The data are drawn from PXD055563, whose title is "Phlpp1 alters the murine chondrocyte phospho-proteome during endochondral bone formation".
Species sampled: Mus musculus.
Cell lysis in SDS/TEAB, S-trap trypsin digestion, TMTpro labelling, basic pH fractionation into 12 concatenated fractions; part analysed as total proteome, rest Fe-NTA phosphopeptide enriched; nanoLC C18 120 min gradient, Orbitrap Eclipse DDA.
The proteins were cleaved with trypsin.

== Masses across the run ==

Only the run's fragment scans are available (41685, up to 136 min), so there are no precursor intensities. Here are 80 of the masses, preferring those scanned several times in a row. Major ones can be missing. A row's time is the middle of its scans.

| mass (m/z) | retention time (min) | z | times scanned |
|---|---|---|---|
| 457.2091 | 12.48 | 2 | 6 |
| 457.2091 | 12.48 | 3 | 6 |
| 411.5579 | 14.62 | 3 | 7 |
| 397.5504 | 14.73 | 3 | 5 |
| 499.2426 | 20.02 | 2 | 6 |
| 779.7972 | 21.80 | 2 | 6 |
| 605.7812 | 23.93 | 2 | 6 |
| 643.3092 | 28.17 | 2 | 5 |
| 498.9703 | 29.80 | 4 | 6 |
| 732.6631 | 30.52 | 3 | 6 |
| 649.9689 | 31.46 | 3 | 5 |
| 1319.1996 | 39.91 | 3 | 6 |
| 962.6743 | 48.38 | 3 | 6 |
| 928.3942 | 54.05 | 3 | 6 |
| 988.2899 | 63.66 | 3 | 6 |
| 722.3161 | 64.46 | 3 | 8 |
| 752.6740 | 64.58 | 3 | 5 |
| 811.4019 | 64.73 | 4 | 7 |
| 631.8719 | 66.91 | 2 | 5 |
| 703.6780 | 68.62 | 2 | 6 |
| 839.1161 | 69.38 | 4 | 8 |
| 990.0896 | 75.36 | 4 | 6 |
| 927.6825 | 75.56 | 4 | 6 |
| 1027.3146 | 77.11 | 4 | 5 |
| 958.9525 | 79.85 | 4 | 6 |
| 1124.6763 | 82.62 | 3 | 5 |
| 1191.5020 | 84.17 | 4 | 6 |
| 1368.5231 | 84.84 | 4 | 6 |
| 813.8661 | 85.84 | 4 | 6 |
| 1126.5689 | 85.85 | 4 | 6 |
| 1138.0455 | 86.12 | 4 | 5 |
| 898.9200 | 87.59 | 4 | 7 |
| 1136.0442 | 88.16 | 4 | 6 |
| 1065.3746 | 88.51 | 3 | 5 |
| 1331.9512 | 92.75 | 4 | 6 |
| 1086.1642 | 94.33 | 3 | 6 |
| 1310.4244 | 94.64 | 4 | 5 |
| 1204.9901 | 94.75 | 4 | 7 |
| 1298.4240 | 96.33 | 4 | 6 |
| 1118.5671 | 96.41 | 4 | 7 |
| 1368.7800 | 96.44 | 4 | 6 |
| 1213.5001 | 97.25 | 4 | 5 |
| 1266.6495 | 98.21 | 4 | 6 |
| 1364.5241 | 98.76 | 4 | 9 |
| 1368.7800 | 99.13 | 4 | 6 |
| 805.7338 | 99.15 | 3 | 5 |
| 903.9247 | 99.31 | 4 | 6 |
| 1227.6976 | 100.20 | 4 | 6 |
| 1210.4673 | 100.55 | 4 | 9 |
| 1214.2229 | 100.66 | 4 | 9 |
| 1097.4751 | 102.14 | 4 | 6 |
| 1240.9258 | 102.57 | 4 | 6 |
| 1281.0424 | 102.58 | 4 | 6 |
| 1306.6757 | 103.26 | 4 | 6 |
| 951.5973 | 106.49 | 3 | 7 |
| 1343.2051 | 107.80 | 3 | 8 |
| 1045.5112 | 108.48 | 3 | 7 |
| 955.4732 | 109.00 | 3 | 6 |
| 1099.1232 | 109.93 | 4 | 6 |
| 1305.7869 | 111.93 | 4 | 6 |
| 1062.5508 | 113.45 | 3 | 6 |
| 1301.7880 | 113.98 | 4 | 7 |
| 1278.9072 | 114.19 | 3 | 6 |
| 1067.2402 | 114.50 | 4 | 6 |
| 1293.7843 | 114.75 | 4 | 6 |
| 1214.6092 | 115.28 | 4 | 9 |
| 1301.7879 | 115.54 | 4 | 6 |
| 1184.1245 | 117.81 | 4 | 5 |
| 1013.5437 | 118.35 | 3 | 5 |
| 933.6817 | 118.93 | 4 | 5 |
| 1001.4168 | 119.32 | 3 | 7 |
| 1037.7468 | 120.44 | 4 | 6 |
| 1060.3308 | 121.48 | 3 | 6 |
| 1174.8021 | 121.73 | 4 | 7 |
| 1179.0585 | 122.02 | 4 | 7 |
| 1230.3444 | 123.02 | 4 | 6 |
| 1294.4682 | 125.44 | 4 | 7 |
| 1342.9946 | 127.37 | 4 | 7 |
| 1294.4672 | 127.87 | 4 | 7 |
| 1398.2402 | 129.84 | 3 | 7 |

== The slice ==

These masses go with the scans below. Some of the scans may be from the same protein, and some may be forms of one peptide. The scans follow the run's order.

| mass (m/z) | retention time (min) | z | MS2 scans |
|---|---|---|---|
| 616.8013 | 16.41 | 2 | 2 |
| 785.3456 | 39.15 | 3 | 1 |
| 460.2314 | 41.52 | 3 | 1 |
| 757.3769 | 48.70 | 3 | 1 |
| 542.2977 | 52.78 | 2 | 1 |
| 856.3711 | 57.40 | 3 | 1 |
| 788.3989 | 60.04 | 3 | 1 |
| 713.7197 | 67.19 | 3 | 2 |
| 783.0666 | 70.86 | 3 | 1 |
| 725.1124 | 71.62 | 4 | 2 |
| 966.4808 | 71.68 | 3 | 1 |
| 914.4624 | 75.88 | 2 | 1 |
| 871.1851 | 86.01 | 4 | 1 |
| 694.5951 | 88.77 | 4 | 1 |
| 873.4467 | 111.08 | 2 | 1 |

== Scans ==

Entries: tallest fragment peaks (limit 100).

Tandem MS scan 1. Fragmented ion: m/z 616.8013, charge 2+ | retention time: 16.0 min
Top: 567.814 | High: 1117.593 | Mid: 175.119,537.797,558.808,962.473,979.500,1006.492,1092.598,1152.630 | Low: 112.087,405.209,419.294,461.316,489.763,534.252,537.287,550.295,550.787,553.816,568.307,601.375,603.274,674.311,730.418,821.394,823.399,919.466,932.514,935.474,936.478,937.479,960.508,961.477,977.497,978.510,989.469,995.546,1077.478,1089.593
Fragment ions: {"R-NH3 immonium": 112.087, "y1": 175.119, "y3": 405.209, "b1": 461.316, "y4": 534.252, "precursor-H3PO4^2+": 567.814, "b3-H3PO4": 601.375, "y5-H3PO4": 603.274, "y6-H3PO4": 674.311, "b4-H3PO4": 730.418, "b6-H3PO4": 960.508}
Best hit: [+304.2071]-RAS[+79.9663]ETER
Certainty: very strong
Protein: Mucolipin-1 (Mcoln1, Q99J21)

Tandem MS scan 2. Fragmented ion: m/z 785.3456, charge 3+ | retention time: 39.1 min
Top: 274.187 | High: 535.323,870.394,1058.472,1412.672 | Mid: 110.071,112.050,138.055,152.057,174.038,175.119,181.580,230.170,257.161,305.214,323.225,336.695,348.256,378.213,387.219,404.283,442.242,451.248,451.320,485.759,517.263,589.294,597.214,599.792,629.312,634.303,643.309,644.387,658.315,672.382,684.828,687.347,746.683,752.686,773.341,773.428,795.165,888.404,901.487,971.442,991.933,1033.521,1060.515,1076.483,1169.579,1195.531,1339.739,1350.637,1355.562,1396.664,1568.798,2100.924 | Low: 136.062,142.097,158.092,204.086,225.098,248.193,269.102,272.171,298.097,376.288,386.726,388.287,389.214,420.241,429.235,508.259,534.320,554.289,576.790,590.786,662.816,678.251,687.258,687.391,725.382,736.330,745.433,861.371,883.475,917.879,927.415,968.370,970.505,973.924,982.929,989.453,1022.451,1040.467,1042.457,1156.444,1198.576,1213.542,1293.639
Fragment ions: {"H immonium": 110.071, "y1-NH3": 158.092, "y1": 175.119, "internal-HS": 225.098, "y2-NH3": 257.161, "y2": 274.187, "internal-C[+57.0215]H": 298.097, "whole tag": 305.214, "b3^2+": 336.695, "a1": 376.288, "b4-H2O^2+": 378.213, "b4^2+": 387.219, "y3": 389.214, "b1": 404.283, "b5-H2O^2+": 442.242, "b5^2+": 451.248, "b2": 535.323, "y5": 589.294, "b7-H2O^2+": 590.786, "b7^2+": 599.792, "b8-H2O^2+": 634.303, "b8^2+": 643.309, "a3": 644.387, "y6-H3PO4": 658.315, "b3": 672.382, "b9-H2O^2+": 684.828, "a4": 745.433, "precursor-H3PO4^3+": 752.686, "y7-H3PO4": 773.341, "b4": 773.428, "y15-H3PO4^2+": 861.371, "y8-H3PO4": 870.394, "b5-H2O": 883.475, "b5": 901.487, "y8": 968.370, "y9-H3PO4": 971.442, "b15-H3PO4^2+": 991.933, "y10-H3PO4": 1058.472, "y10": 1156.444, "y11-H3PO4": 1195.531, "b7": 1198.576, "y12-H3PO4": 1355.562}
Best hit: [+304.2071]-VMHTQC[+57.0215]HSTPDS[+79.9663]AEDVR
Certainty: very strong
Protein: Alpha-2-HS-glycoprotein (Ahsg, P29699)

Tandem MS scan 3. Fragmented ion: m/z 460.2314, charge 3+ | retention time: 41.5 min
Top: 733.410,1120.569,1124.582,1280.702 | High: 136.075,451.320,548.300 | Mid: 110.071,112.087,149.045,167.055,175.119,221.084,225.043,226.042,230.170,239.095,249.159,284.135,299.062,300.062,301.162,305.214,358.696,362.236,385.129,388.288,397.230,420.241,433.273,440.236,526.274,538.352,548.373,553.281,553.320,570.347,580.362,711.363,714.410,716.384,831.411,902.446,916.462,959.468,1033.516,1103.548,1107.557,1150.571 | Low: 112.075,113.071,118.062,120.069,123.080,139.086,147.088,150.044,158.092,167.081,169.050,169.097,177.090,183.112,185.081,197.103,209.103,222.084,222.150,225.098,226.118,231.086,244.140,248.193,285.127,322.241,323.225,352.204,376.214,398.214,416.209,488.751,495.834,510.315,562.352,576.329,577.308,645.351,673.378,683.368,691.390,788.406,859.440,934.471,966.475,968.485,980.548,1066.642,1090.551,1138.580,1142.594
Fragment ions: {"R-NH3 immonium": 112.087, "Y immonium": 136.075, "y1-NH3": 158.092, "y1": 175.119, "y2-H3PO4": 244.140, "y3-H3PO4": 301.162, "whole tag": 305.214, "b1": 362.236, "b2": 433.273, "b3": 548.300, "y5-H3PO4": 570.347, "a4": 683.368, "b4": 711.363, "y6-H3PO4": 733.410, "b6": 980.548}
Best hit: [+304.2071]-GADYIRGS[+79.9663]R
Certainty: very strong
Protein: Connector enhancer of kinase suppressor of ras 3 (Cnksr3, Q8BMA3)

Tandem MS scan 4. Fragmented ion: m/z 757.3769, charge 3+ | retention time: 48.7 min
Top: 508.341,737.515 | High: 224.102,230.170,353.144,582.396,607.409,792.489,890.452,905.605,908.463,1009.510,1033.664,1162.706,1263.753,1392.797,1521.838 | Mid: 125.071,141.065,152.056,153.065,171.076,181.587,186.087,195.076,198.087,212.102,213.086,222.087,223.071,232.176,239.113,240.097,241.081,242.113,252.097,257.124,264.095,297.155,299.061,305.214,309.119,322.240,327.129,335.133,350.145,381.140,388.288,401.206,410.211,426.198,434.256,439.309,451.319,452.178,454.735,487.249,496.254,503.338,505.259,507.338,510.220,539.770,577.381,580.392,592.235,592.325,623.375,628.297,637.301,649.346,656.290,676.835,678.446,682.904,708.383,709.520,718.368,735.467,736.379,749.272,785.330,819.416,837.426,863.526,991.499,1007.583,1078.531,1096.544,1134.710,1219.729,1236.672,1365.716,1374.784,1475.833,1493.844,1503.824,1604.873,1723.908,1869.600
Fragment ions: {"internal-AGG": 186.087, "internal-AGGA": 257.124, "whole tag": 305.214, "b1": 434.256, "y1": 451.319, "y2": 508.341, "b3": 592.325, "y3": 607.409, "b4": 649.346, "y4": 678.446, "a5": 708.383, "b5-H2O": 718.368, "y5": 735.467, "b5": 736.379, "y6": 792.489, "b6-H2O": 819.416, "b6": 837.426, "y7": 863.526, "b7-H2O": 890.452, "b7": 908.463, "b8-H2O": 991.499, "y9": 1007.583, "b8": 1009.510, "b9-H2O": 1078.531, "b9": 1096.544}
Best hit: [+304.2071]-EGTGSTATSS[+79.9663]GSAGGAVGK[+304.2071]
Certainty: weak
Could also be: [+304.2071]-EGTGSTATSSGS[+79.9663]AGGAVGK[+304.2071] [very weak]; [+304.2071]-EGTGSTATS[+79.9663]SGSAGGAVGK[+304.2071] [very weak]
The peaks do not settle the modification site.
Protein: Eukaryotic translation initiation factor 3 subunit H (Eif3h, Q91WK2)

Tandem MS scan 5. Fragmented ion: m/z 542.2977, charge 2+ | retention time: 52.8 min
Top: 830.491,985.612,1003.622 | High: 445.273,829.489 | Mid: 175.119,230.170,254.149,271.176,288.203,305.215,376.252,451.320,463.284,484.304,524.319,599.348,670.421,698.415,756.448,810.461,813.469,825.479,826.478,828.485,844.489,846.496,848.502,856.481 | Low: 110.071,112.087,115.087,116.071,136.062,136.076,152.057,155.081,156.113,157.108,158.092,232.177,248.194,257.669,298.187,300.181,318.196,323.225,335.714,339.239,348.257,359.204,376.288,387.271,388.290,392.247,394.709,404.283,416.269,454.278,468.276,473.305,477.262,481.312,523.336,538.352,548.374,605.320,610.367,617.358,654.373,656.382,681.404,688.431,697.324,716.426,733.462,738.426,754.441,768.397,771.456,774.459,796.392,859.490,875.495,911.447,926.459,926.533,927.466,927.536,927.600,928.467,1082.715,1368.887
Fragment ions: {"R-NH3 immonium": 112.087, "y1-H2O": 157.108, "y1-NH3": 158.092, "y1": 175.119, "y5^2+": 271.176, "y2": 288.203, "whole tag": 305.215, "a1": 348.257, "b1": 376.252, "y3": 387.271, "b2-H3PO4": 445.273, "y5-NH3": 524.319, "b4-H3PO4": 599.348, "y6-H3PO4": 610.367, "b4": 697.324, "b5-H3PO4": 698.415, "a5": 768.397, "b5": 796.392}
Best hit: [+304.2071]-AS[+79.9663]PGVIR
Certainty: moderate
Protein: IQ domain-containing protein E (Iqce, Q6PCQ0), if the peptide is right

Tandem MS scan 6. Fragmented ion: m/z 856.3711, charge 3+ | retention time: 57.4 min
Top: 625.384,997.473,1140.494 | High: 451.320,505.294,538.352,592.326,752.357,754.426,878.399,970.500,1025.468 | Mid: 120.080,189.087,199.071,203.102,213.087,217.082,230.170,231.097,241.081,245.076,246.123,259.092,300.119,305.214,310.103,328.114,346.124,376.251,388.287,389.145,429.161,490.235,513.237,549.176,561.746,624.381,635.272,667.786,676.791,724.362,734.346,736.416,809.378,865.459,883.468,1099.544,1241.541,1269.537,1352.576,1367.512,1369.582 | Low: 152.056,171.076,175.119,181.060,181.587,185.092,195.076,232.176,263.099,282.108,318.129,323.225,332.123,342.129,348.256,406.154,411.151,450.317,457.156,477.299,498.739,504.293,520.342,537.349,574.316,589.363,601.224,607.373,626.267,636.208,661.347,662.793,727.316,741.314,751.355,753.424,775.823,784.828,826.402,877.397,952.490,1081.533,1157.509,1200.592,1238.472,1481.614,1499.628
Fragment ions: {"F immonium": 120.080, "internal-ES-CO": 189.087, "internal-ES-H2O": 199.071, "internal-ET-CO": 203.102, "internal-ET-H2O": 213.087, "internal-ES": 217.082, "internal-ET": 231.097, "internal-EE-H2O": 241.081, "internal-DE": 245.076, "internal-EE": 259.092, "internal-TES-H2O": 300.119, "whole tag": 305.214, "internal-TES": 318.129, "internal-DET-H2O": 328.114, "internal-DET": 346.124, "a1": 348.256, "b1": 376.251, "y1": 451.320, "a2": 477.299, "b2": 505.294, "y2-H2O": 520.342, "y2": 538.352, "b3-H2O": 574.316, "b3": 592.326, "y3-H2O": 607.373, "y3": 625.384, "a4": 724.362, "b4-H2O": 734.346, "y4-H2O": 736.416, "b4": 752.357, "y4": 754.426, "b5": 809.378, "y5-H2O": 865.459, "b6-H3PO4": 878.399, "y5": 883.468, "y6-H2O": 952.490, "y6": 970.500, "b7-H3PO4": 1025.468, "y7-H2O": 1081.533, "y7": 1099.544, "b8-H3PO4": 1140.494, "y8": 1200.592, "b8": 1238.472, "b9-H3PO4": 1269.537, "b9": 1367.512, "b11-H3PO4": 1499.628}
Best hit: [+304.2071]-AESC[+57.0215]GS[+79.9663]FDETESEESSK[+304.2071]
Certainty: very strong
Protein: Sorting nexin-24 (Snx24, Q9CRB0)

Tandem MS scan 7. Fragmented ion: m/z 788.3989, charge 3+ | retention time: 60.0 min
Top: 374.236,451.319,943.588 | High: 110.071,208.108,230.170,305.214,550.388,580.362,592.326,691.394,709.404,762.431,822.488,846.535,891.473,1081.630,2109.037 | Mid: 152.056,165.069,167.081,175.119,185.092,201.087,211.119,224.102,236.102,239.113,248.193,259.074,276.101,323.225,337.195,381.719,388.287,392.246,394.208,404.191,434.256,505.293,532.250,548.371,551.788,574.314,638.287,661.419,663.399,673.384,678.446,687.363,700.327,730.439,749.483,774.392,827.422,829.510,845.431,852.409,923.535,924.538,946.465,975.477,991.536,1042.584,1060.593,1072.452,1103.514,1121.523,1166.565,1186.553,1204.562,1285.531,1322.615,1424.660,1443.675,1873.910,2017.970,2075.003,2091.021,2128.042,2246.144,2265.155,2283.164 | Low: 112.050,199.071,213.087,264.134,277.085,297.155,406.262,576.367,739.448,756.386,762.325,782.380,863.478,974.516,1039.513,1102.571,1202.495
Fragment ions: {"internal-PAQ": 297.155, "whole tag": 305.214, "internal-PPAQ": 394.208, "a1": 406.262, "b1": 434.256, "y1": 451.319, "b2": 505.293, "y2": 550.388, "b3-H2O": 574.314, "b3": 592.326, "y3-NH3": 661.419, "a4": 663.399, "b4-H2O": 673.384, "y3": 678.446, "b4": 691.394, "y4": 749.483, "b5": 762.431, "y5-NH3": 829.510, "y5": 846.535, "a6": 863.478, "b6": 891.473, "y6": 943.588, "b7-CH4SO": 974.516, "b8-CH4SO": 1102.571, "b8": 1166.565, "b10-H3PO4": 1322.615}
Best hit: [+304.2071]-EASVAEM[+15.9949]QSS[+79.9663]PPAQVK[+304.2071]
Certainty: moderate
Could also be: [+304.2071]-EASVAEM[+15.9949]QS[+79.9663]SPPAQVK[+304.2071] [very weak]
The peaks do not settle the modification site.
Protein: Period circadian protein homolog 2 (Per2, O54943)

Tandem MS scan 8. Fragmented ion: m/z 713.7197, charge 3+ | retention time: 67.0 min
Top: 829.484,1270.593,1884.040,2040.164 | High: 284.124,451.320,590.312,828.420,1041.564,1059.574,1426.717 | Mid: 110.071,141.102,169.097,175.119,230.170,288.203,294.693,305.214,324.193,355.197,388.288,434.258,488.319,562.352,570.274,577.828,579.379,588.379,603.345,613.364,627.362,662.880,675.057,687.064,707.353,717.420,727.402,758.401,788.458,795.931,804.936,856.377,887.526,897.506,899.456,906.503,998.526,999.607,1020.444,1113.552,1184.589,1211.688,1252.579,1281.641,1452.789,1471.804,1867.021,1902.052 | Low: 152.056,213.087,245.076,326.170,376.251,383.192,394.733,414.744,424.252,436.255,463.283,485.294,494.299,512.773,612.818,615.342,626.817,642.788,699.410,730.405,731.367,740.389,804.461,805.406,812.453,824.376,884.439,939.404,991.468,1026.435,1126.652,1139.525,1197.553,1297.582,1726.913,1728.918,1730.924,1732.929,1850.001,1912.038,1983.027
Fragment ions: {"H immonium": 110.071, "y2^2+": 294.693, "whole tag": 305.214, "b3^2+": 324.193, "internal-PDI": 326.170, "y4^2+": 394.733, "b1": 434.258, "y1": 451.320, "a2": 463.283, "b7^2+": 570.274, "b8-H3PO4^2+": 577.828, "y2": 588.379, "b8^2+": 626.817, "b9-H3PO4^2+": 627.362, "b10-H3PO4^2+": 662.880, "y3-H2O": 699.410, "y3": 717.420, "b11-H3PO4^2+": 727.402, "y4": 788.458, "b12-H3PO4^2+": 795.931, "y12-H3PO4^2+": 804.461, "b5-H3PO4": 829.484, "y5": 887.526, "b7-H3PO4": 1041.564}
Best hit: [+304.2071]-EGRLS[+79.9663]PDIVAEHK[+304.2071]
Certainty: very strong
Protein: NAD(P)H dehydrogenase [quinone] 1 (Nqo1, Q64669)

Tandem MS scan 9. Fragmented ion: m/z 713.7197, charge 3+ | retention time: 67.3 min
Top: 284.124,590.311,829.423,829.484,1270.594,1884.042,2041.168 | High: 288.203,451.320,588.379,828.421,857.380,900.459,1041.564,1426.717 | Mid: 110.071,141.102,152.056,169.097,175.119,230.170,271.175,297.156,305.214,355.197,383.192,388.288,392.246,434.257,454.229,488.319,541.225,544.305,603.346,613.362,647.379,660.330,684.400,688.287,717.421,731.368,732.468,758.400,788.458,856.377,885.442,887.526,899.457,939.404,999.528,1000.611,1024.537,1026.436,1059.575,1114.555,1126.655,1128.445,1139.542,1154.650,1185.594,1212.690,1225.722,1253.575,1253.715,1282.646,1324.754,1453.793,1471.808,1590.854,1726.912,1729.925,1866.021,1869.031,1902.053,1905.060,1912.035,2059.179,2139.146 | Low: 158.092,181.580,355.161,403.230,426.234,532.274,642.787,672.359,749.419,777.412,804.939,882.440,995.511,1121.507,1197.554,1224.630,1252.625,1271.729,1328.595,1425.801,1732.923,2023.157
The same precursor as scan 8 and at about the same time. Recurring here: scan 8's b1, y1, y2, y3, y4 and y5.
Fragment ions: {"H immonium": 110.071, "whole tag": 305.214, "b1": 434.257, "y1": 451.320, "y2": 588.379, "b3": 647.379, "y3": 717.421, "y4": 788.458, "b5-H3PO4": 829.484, "y5": 887.526, "y6": 1000.611, "b7-H3PO4": 1041.564, "b7": 1139.542, "b8-H3PO4": 1154.650, "y8": 1212.690, "a8": 1224.630, "b8": 1252.625, "b9-H3PO4": 1253.715, "b10-H3PO4": 1324.754, "b11-H3PO4": 1453.793, "b12-H3PO4": 1590.854, "precursor": 2139.146}
Best hit: [+304.2071]-EGRLS[+79.9663]PDIVAEHK[+304.2071]
Certainty: very strong
Protein: NAD(P)H dehydrogenase [quinone] 1 (Nqo1, Q64669)

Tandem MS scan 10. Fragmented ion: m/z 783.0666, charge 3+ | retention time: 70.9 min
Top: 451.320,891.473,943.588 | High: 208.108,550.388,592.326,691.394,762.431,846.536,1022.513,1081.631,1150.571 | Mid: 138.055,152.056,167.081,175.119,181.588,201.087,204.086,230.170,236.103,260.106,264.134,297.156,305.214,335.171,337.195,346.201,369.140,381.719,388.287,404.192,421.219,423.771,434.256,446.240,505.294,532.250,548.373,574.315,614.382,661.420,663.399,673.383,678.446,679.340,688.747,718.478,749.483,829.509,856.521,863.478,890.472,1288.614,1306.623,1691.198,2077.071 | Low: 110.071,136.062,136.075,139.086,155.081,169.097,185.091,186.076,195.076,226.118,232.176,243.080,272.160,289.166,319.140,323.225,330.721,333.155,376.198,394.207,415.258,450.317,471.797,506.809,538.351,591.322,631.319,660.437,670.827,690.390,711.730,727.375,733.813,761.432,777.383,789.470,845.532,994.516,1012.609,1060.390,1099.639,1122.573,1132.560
Fragment ions: {"internal-PA": 169.097, "internal-AE": 201.087, "internal-MQ": 260.106, "internal-PAQ": 297.156, "whole tag": 305.214, "internal-PPAQ": 394.207, "y5-NH3^2+": 415.258, "y5^2+": 423.771, "b1": 434.256, "y1": 451.320, "b2": 505.294, "y7-H3PO4^2+": 506.809, "y2": 550.388, "b3-H2O": 574.315, "b3": 592.326, "y3-H2O": 660.437, "y3-NH3": 661.420, "a4": 663.399, "b4-H2O": 673.383, "y3": 678.446, "b4": 691.394, "y4": 749.483, "b5": 762.431, "precursor-NH3^3+": 777.383, "y5-NH3": 829.509, "y5": 846.536, "a6": 863.478, "b6": 891.473, "y6": 943.588, "a7": 994.516, "y7-H3PO4": 1012.609, "b7": 1022.513, "y8-H3PO4": 1099.639, "a8": 1122.573, "b8-H2O": 1132.560, "b8": 1150.571, "b10-H3PO4": 1306.623}
Best hit: [+304.2071]-EASVAEMQSS[+79.9663]PPAQVK[+304.2071]
Certainty: very strong
Protein: Period circadian protein homolog 2 (Per2, O54943)

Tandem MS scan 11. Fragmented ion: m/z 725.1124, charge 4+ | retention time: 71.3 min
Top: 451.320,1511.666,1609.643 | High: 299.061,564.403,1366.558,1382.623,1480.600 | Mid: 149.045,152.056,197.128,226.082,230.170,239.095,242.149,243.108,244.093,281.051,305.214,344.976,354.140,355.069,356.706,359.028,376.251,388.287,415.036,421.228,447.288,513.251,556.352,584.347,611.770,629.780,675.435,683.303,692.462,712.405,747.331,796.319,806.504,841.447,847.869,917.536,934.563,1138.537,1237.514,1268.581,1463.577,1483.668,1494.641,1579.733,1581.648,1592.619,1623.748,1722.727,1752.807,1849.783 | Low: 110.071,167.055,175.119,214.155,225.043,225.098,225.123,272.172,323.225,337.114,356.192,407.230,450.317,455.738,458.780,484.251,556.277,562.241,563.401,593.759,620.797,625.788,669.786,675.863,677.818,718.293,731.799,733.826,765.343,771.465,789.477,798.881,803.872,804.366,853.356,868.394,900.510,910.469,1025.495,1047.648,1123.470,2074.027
Fragment ions: {"H immonium": 110.071, "internal-IQ-CO": 214.155, "internal-NE-H2O": 226.082, "internal-IQ": 242.149, "internal-QN": 243.108, "internal-NE": 244.093, "whole tag": 305.214, "internal-IQN": 356.192, "b4^2+": 356.706, "b1": 376.251, "b5^2+": 421.228, "b2": 447.288, "y1": 451.320, "b6-H3PO4^2+": 455.738, "internal-QIQN": 484.251, "b7-H3PO4^2+": 513.251, "a3": 556.352, "b7^2+": 562.241, "y2": 564.403, "b3": 584.347, "y3-NH3": 675.435, "y3": 692.462, "b4": 712.405, "b10-H2O^2+": 731.799, "y4-NH3": 789.477, "b11-H2O^2+": 796.319, "y4": 806.504, "b5": 841.447, "b12-NH3^2+": 853.356, "b6-H3PO4": 910.469, "y5-NH3": 917.536, "y5": 934.563, "b7-H3PO4": 1025.495, "y6": 1047.648, "b7": 1123.470, "b8": 1237.514, "b9-H3PO4": 1268.581, "b9": 1366.558, "b10-H3PO4": 1382.623, "b10-NH3": 1463.577, "b10": 1480.600, "b11-H3PO4": 1511.666, "a11": 1581.648, "b11-NH3": 1592.619, "b11": 1609.643, "b12": 1722.727, "b13-H3PO4": 1752.807}
Best hit: [+304.2071]-AAHQES[+79.9663]DNENEIQIQNQLK[+304.2071]
Certainty: very strong
Protein: Zinc finger MYM-type protein 4 (Zmym4, A2A791)

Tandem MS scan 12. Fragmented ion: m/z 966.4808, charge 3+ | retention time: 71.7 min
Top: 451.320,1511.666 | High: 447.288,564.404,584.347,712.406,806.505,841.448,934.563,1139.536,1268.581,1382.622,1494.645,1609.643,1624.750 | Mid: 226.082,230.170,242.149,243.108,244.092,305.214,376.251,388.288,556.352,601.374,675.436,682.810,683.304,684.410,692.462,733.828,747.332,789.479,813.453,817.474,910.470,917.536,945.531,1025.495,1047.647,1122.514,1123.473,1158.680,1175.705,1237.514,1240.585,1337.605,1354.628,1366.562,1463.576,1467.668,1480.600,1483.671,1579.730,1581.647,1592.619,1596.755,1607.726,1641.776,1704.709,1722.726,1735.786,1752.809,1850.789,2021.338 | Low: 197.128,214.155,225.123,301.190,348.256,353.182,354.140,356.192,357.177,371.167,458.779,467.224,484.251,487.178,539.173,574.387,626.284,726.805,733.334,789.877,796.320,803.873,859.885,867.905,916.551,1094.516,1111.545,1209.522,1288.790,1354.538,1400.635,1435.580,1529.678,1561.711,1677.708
The same neutral mass as scan 11, at another charge and at about the same time. Shared peaks include that scan's b11, b12, y1, y2, y3, y4, y5 and y6.
Fragment ions: {"internal-IQ-CO": 214.155, "internal-NE-H2O": 226.082, "internal-IQ": 242.149, "internal-QN": 243.108, "internal-NE": 244.092, "whole tag": 305.214, "a1": 348.256, "internal-IQN": 356.192, "internal-NEI": 357.177, "internal-QNQ": 371.167, "b1": 376.251, "b2": 447.288, "y1": 451.320, "internal-QIQN": 484.251, "internal-NENE": 487.178, "a3": 556.352, "y2": 564.404, "b3": 584.347, "y3-NH3": 675.436, "a4": 684.410, "y3": 692.462, "b4": 712.406, "y4-NH3": 789.479, "b11-H2O^2+": 796.320, "y4": 806.505, "a5": 813.453, "b5": 841.448, "b6-H3PO4": 910.470, "y5-NH3": 917.536, "y5": 934.563, "b7-H3PO4": 1025.495, "y6": 1047.647, "b7": 1123.473, "b8-H3PO4": 1139.536, "y7-NH3": 1158.680, "y7": 1175.705, "a8": 1209.522, "b8": 1237.514, "b9-H3PO4": 1268.581, "y8": 1288.790, "b9": 1366.562, "b10-H3PO4": 1382.622, "b10-NH3": 1463.576, "b10": 1480.600, "b11-H3PO4": 1511.666, "a11": 1581.647, "b11-NH3": 1592.619, "b11": 1609.643, "b12-H3PO4": 1624.750, "b12-H2O": 1704.709, "b12": 1722.726, "b13-H3PO4": 1752.809, "b13": 1850.789}
Best hit: [+304.2071]-AAHQES[+79.9663]DNENEIQIQNQLK[+304.2071]
Certainty: very strong
Protein: Zinc finger MYM-type protein 4 (Zmym4, A2A791)

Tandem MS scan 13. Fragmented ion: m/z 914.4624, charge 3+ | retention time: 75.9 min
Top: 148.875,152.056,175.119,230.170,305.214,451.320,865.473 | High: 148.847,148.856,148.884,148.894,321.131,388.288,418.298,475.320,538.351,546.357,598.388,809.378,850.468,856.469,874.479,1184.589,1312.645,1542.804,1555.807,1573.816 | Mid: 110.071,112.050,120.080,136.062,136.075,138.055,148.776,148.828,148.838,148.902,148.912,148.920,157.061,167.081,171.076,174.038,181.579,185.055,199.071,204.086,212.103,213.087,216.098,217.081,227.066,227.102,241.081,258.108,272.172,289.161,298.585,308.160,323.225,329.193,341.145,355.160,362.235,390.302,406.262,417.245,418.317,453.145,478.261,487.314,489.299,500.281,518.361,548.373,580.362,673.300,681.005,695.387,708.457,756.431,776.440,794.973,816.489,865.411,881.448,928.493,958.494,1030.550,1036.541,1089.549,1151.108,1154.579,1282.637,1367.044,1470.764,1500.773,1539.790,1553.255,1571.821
Fragment ions: no ion series assigned
Best hit: no reliable match

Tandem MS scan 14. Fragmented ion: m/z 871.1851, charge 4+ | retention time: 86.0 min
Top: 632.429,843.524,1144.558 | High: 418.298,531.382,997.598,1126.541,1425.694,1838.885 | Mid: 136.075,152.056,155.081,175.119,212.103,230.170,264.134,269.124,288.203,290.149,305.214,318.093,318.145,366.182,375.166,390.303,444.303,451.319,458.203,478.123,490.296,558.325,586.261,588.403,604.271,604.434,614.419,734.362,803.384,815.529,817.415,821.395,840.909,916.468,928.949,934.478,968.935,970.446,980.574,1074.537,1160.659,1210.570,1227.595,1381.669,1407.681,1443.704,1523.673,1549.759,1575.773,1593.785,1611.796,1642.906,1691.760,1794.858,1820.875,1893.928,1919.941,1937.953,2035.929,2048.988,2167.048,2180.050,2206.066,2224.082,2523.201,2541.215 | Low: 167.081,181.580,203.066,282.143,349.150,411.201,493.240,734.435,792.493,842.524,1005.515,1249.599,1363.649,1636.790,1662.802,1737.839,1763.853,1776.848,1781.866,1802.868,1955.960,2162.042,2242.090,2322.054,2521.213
Fragment ions: {"Y immonium": 136.075, "internal-PG": 155.081, "y1": 175.119, "internal-PN": 212.103, "internal-NPG": 269.124, "whole tag": 305.214, "internal-PGY": 318.145, "internal-PGYG": 375.166, "a1": 390.303, "b1": 418.298, "y3": 444.303, "b2": 531.382, "internal-PNPGYG": 586.261, "internal-PGYGTQ": 604.271, "a3": 604.434, "b3-H2O": 614.419, "b3": 632.429, "a5": 815.529, "y6": 817.415, "y15-H3PO4^2+": 840.909, "b5": 843.524, "y17^2+": 968.935, "b7-NH3": 980.574, "b7": 997.598, "y9-H2O": 1126.541, "y9": 1144.558, "b8": 1160.659, "y10-H3PO4": 1227.595, "y12-H3PO4": 1425.694, "y12": 1523.673, "y14-H3PO4": 1593.785, "y14": 1691.760, "y16-H3PO4": 1781.866, "y17-H3PO4": 1838.885, "y18-H3PO4": 1937.953, "y18": 2035.929, "y20-H3PO4": 2167.048, "y21-H3PO4": 2224.082, "y21": 2322.054, "y24-H3PO4": 2541.215}
Best hit: [+304.2071]-LLTPNPGYGTQVGTSPAPTT[+79.9663]PTEEEDLRR
Certainty: strong
Could also be: [+304.2071]-LLTPNPGYGTQVGTS[+79.9663]PAPTTPTEEEDLRR [very weak]
The peaks do not settle the modification site.
Protein: Mucolipin-1 (Mcoln1, Q99J21)

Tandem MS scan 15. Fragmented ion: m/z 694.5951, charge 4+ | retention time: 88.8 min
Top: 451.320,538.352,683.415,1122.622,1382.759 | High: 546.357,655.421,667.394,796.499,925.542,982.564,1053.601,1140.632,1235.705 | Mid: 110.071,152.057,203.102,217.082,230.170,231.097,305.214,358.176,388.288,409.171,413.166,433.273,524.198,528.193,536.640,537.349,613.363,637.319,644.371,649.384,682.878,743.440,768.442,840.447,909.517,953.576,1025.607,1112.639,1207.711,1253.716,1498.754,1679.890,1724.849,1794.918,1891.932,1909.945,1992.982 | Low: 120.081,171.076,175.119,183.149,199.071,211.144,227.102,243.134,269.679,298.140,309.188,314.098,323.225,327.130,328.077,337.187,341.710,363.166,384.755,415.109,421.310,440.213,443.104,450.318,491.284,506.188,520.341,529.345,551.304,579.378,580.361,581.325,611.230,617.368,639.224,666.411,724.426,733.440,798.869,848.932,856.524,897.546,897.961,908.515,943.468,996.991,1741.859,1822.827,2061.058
Fragment ions: {"H immonium": 110.071, "internal-DT-H2O": 199.071, "internal-TE-CO": 203.102, "internal-DT": 217.082, "internal-TE": 231.097, "internal-IE": 243.134, "y2^2+": 269.679, "whole tag": 305.214, "b1": 433.273, "y1": 451.320, "y2-H2O": 520.341, "y2": 538.352, "b2": 546.357, "y3-H2O": 649.384, "a3": 655.421, "y3": 667.394, "b10-H2O^2+": 682.878, "b3": 683.415, "y4": 768.442, "b4": 796.499, "b13-H3PO4^2+": 840.447, "a5": 897.546, "b14-H3PO4^2+": 897.961, "b5-NH3": 908.515, "b5": 925.542, "b6": 982.564, "a7": 1025.607, "b7": 1053.601, "a8": 1112.639, "b8-H2O": 1122.622, "b8": 1140.632, "b9-H2O": 1235.705, "b9": 1253.716, "b10": 1382.759, "b13-H3PO4": 1679.890, "b14-H3PO4": 1794.918, "b15-H3PO4": 1909.945}
Best hit: [+304.2071]-QLHIEGASLELS[+79.9663]DDDTESK[+304.2071]
Certainty: very strong
Protein: Myosin-10 (Myh10, Q61879)

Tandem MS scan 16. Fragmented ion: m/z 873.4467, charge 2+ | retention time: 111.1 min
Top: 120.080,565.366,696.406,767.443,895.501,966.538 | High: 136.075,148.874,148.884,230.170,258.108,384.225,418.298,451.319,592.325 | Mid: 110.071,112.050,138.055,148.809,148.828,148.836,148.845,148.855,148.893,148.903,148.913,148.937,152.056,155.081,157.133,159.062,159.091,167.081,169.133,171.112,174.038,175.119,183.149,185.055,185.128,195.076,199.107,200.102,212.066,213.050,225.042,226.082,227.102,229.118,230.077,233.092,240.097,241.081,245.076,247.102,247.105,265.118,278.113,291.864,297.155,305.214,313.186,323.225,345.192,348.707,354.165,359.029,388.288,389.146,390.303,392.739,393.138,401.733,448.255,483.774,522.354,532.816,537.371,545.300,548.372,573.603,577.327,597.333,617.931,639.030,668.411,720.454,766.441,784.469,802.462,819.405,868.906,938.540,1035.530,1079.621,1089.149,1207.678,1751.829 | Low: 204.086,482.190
Fragment ions: {"F immonium": 120.080, "Y immonium": 136.075, "y2-NH3": 230.077, "y2": 247.102, "whole tag": 305.214, "internal-QAL": 313.186, "internal-AQAL": 384.225, "a1": 390.303, "y3-NH3": 393.138, "b1": 418.298, "a2": 537.371, "b2": 565.366, "a3": 668.411, "b3": 696.406, "b4": 767.443, "b5": 895.501, "a6": 938.540, "b6": 966.538, "b7": 1079.621, "b8": 1207.678}
Best hit: [+304.2071]-LFMAQALQEYNN
Certainty: very strong
Protein: Eukaryotic translation initiation factor 3 subunit H (Eif3h, Q91WK2)

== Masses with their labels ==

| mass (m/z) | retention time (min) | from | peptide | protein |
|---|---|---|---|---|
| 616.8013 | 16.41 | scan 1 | [+304.2071]-RAS[+79.9663]ETER | Mcoln1 |
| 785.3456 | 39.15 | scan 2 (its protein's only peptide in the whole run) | [+304.2071]-VMHTQC[+57.0215]HSTPDS[+79.9663]AEDVR | Ahsg (rests on one peptide) |
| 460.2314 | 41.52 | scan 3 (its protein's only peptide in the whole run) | [+304.2071]-GADYIRGS[+79.9663]R | Cnksr3 (rests on one peptide) |
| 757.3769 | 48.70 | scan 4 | [+304.2071]-EGTGSTATSS[+79.9663]GSAGGAVGK[+304.2071] (site uncertain) | Eif3h |
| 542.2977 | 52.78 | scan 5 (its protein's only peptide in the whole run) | [+304.2071]-AS[+79.9663]PGVIR (uncertain) | Iqce, if the peptide is right (rests on one peptide) |
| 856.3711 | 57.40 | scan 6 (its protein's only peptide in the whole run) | [+304.2071]-AESC[+57.0215]GS[+79.9663]FDETESEESSK[+304.2071] | Snx24 (rests on one peptide) |
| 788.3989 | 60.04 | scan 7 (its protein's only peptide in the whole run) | [+304.2071]-EASVAEM[+15.9949]QSS[+79.9663]PPAQVK[+304.2071] (site uncertain) | Per2 (rests on one peptide) |
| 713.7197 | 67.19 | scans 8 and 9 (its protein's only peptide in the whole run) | [+304.2071]-EGRLS[+79.9663]PDIVAEHK[+304.2071] | Nqo1 (rests on one peptide) |
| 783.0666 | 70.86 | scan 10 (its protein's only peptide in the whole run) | [+304.2071]-EASVAEMQSS[+79.9663]PPAQVK[+304.2071] | Per2 (rests on one peptide) |
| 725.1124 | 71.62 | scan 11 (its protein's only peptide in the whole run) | [+304.2071]-AAHQES[+79.9663]DNENEIQIQNQLK[+304.2071] | Zmym4 (rests on one peptide) |
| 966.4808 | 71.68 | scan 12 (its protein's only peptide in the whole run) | [+304.2071]-AAHQES[+79.9663]DNENEIQIQNQLK[+304.2071] | Zmym4 (rests on one peptide) |
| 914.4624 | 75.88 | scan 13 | unassigned | - |
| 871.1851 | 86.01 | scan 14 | [+304.2071]-LLTPNPGYGTQVGTSPAPTT[+79.9663]PTEEEDLRR (site uncertain) | Mcoln1 |
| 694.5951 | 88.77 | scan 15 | [+304.2071]-QLHIEGASLELS[+79.9663]DDDTESK[+304.2071] | Myh10 |
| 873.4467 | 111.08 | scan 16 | [+304.2071]-LFMAQALQEYNN | Eif3h |

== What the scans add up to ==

- Scans 1 and 14: 2 peptides of Mucolipin-1 (Mcoln1, Q99J21). These scans cover residues 8-43 of its 580 residues.
- Scans 4 and 16: 2 peptides of Eukaryotic translation initiation factor 3 subunit H (Eif3h, Q91WK2). These scans cover residues 6-24 and 341-352 of its 352 residues.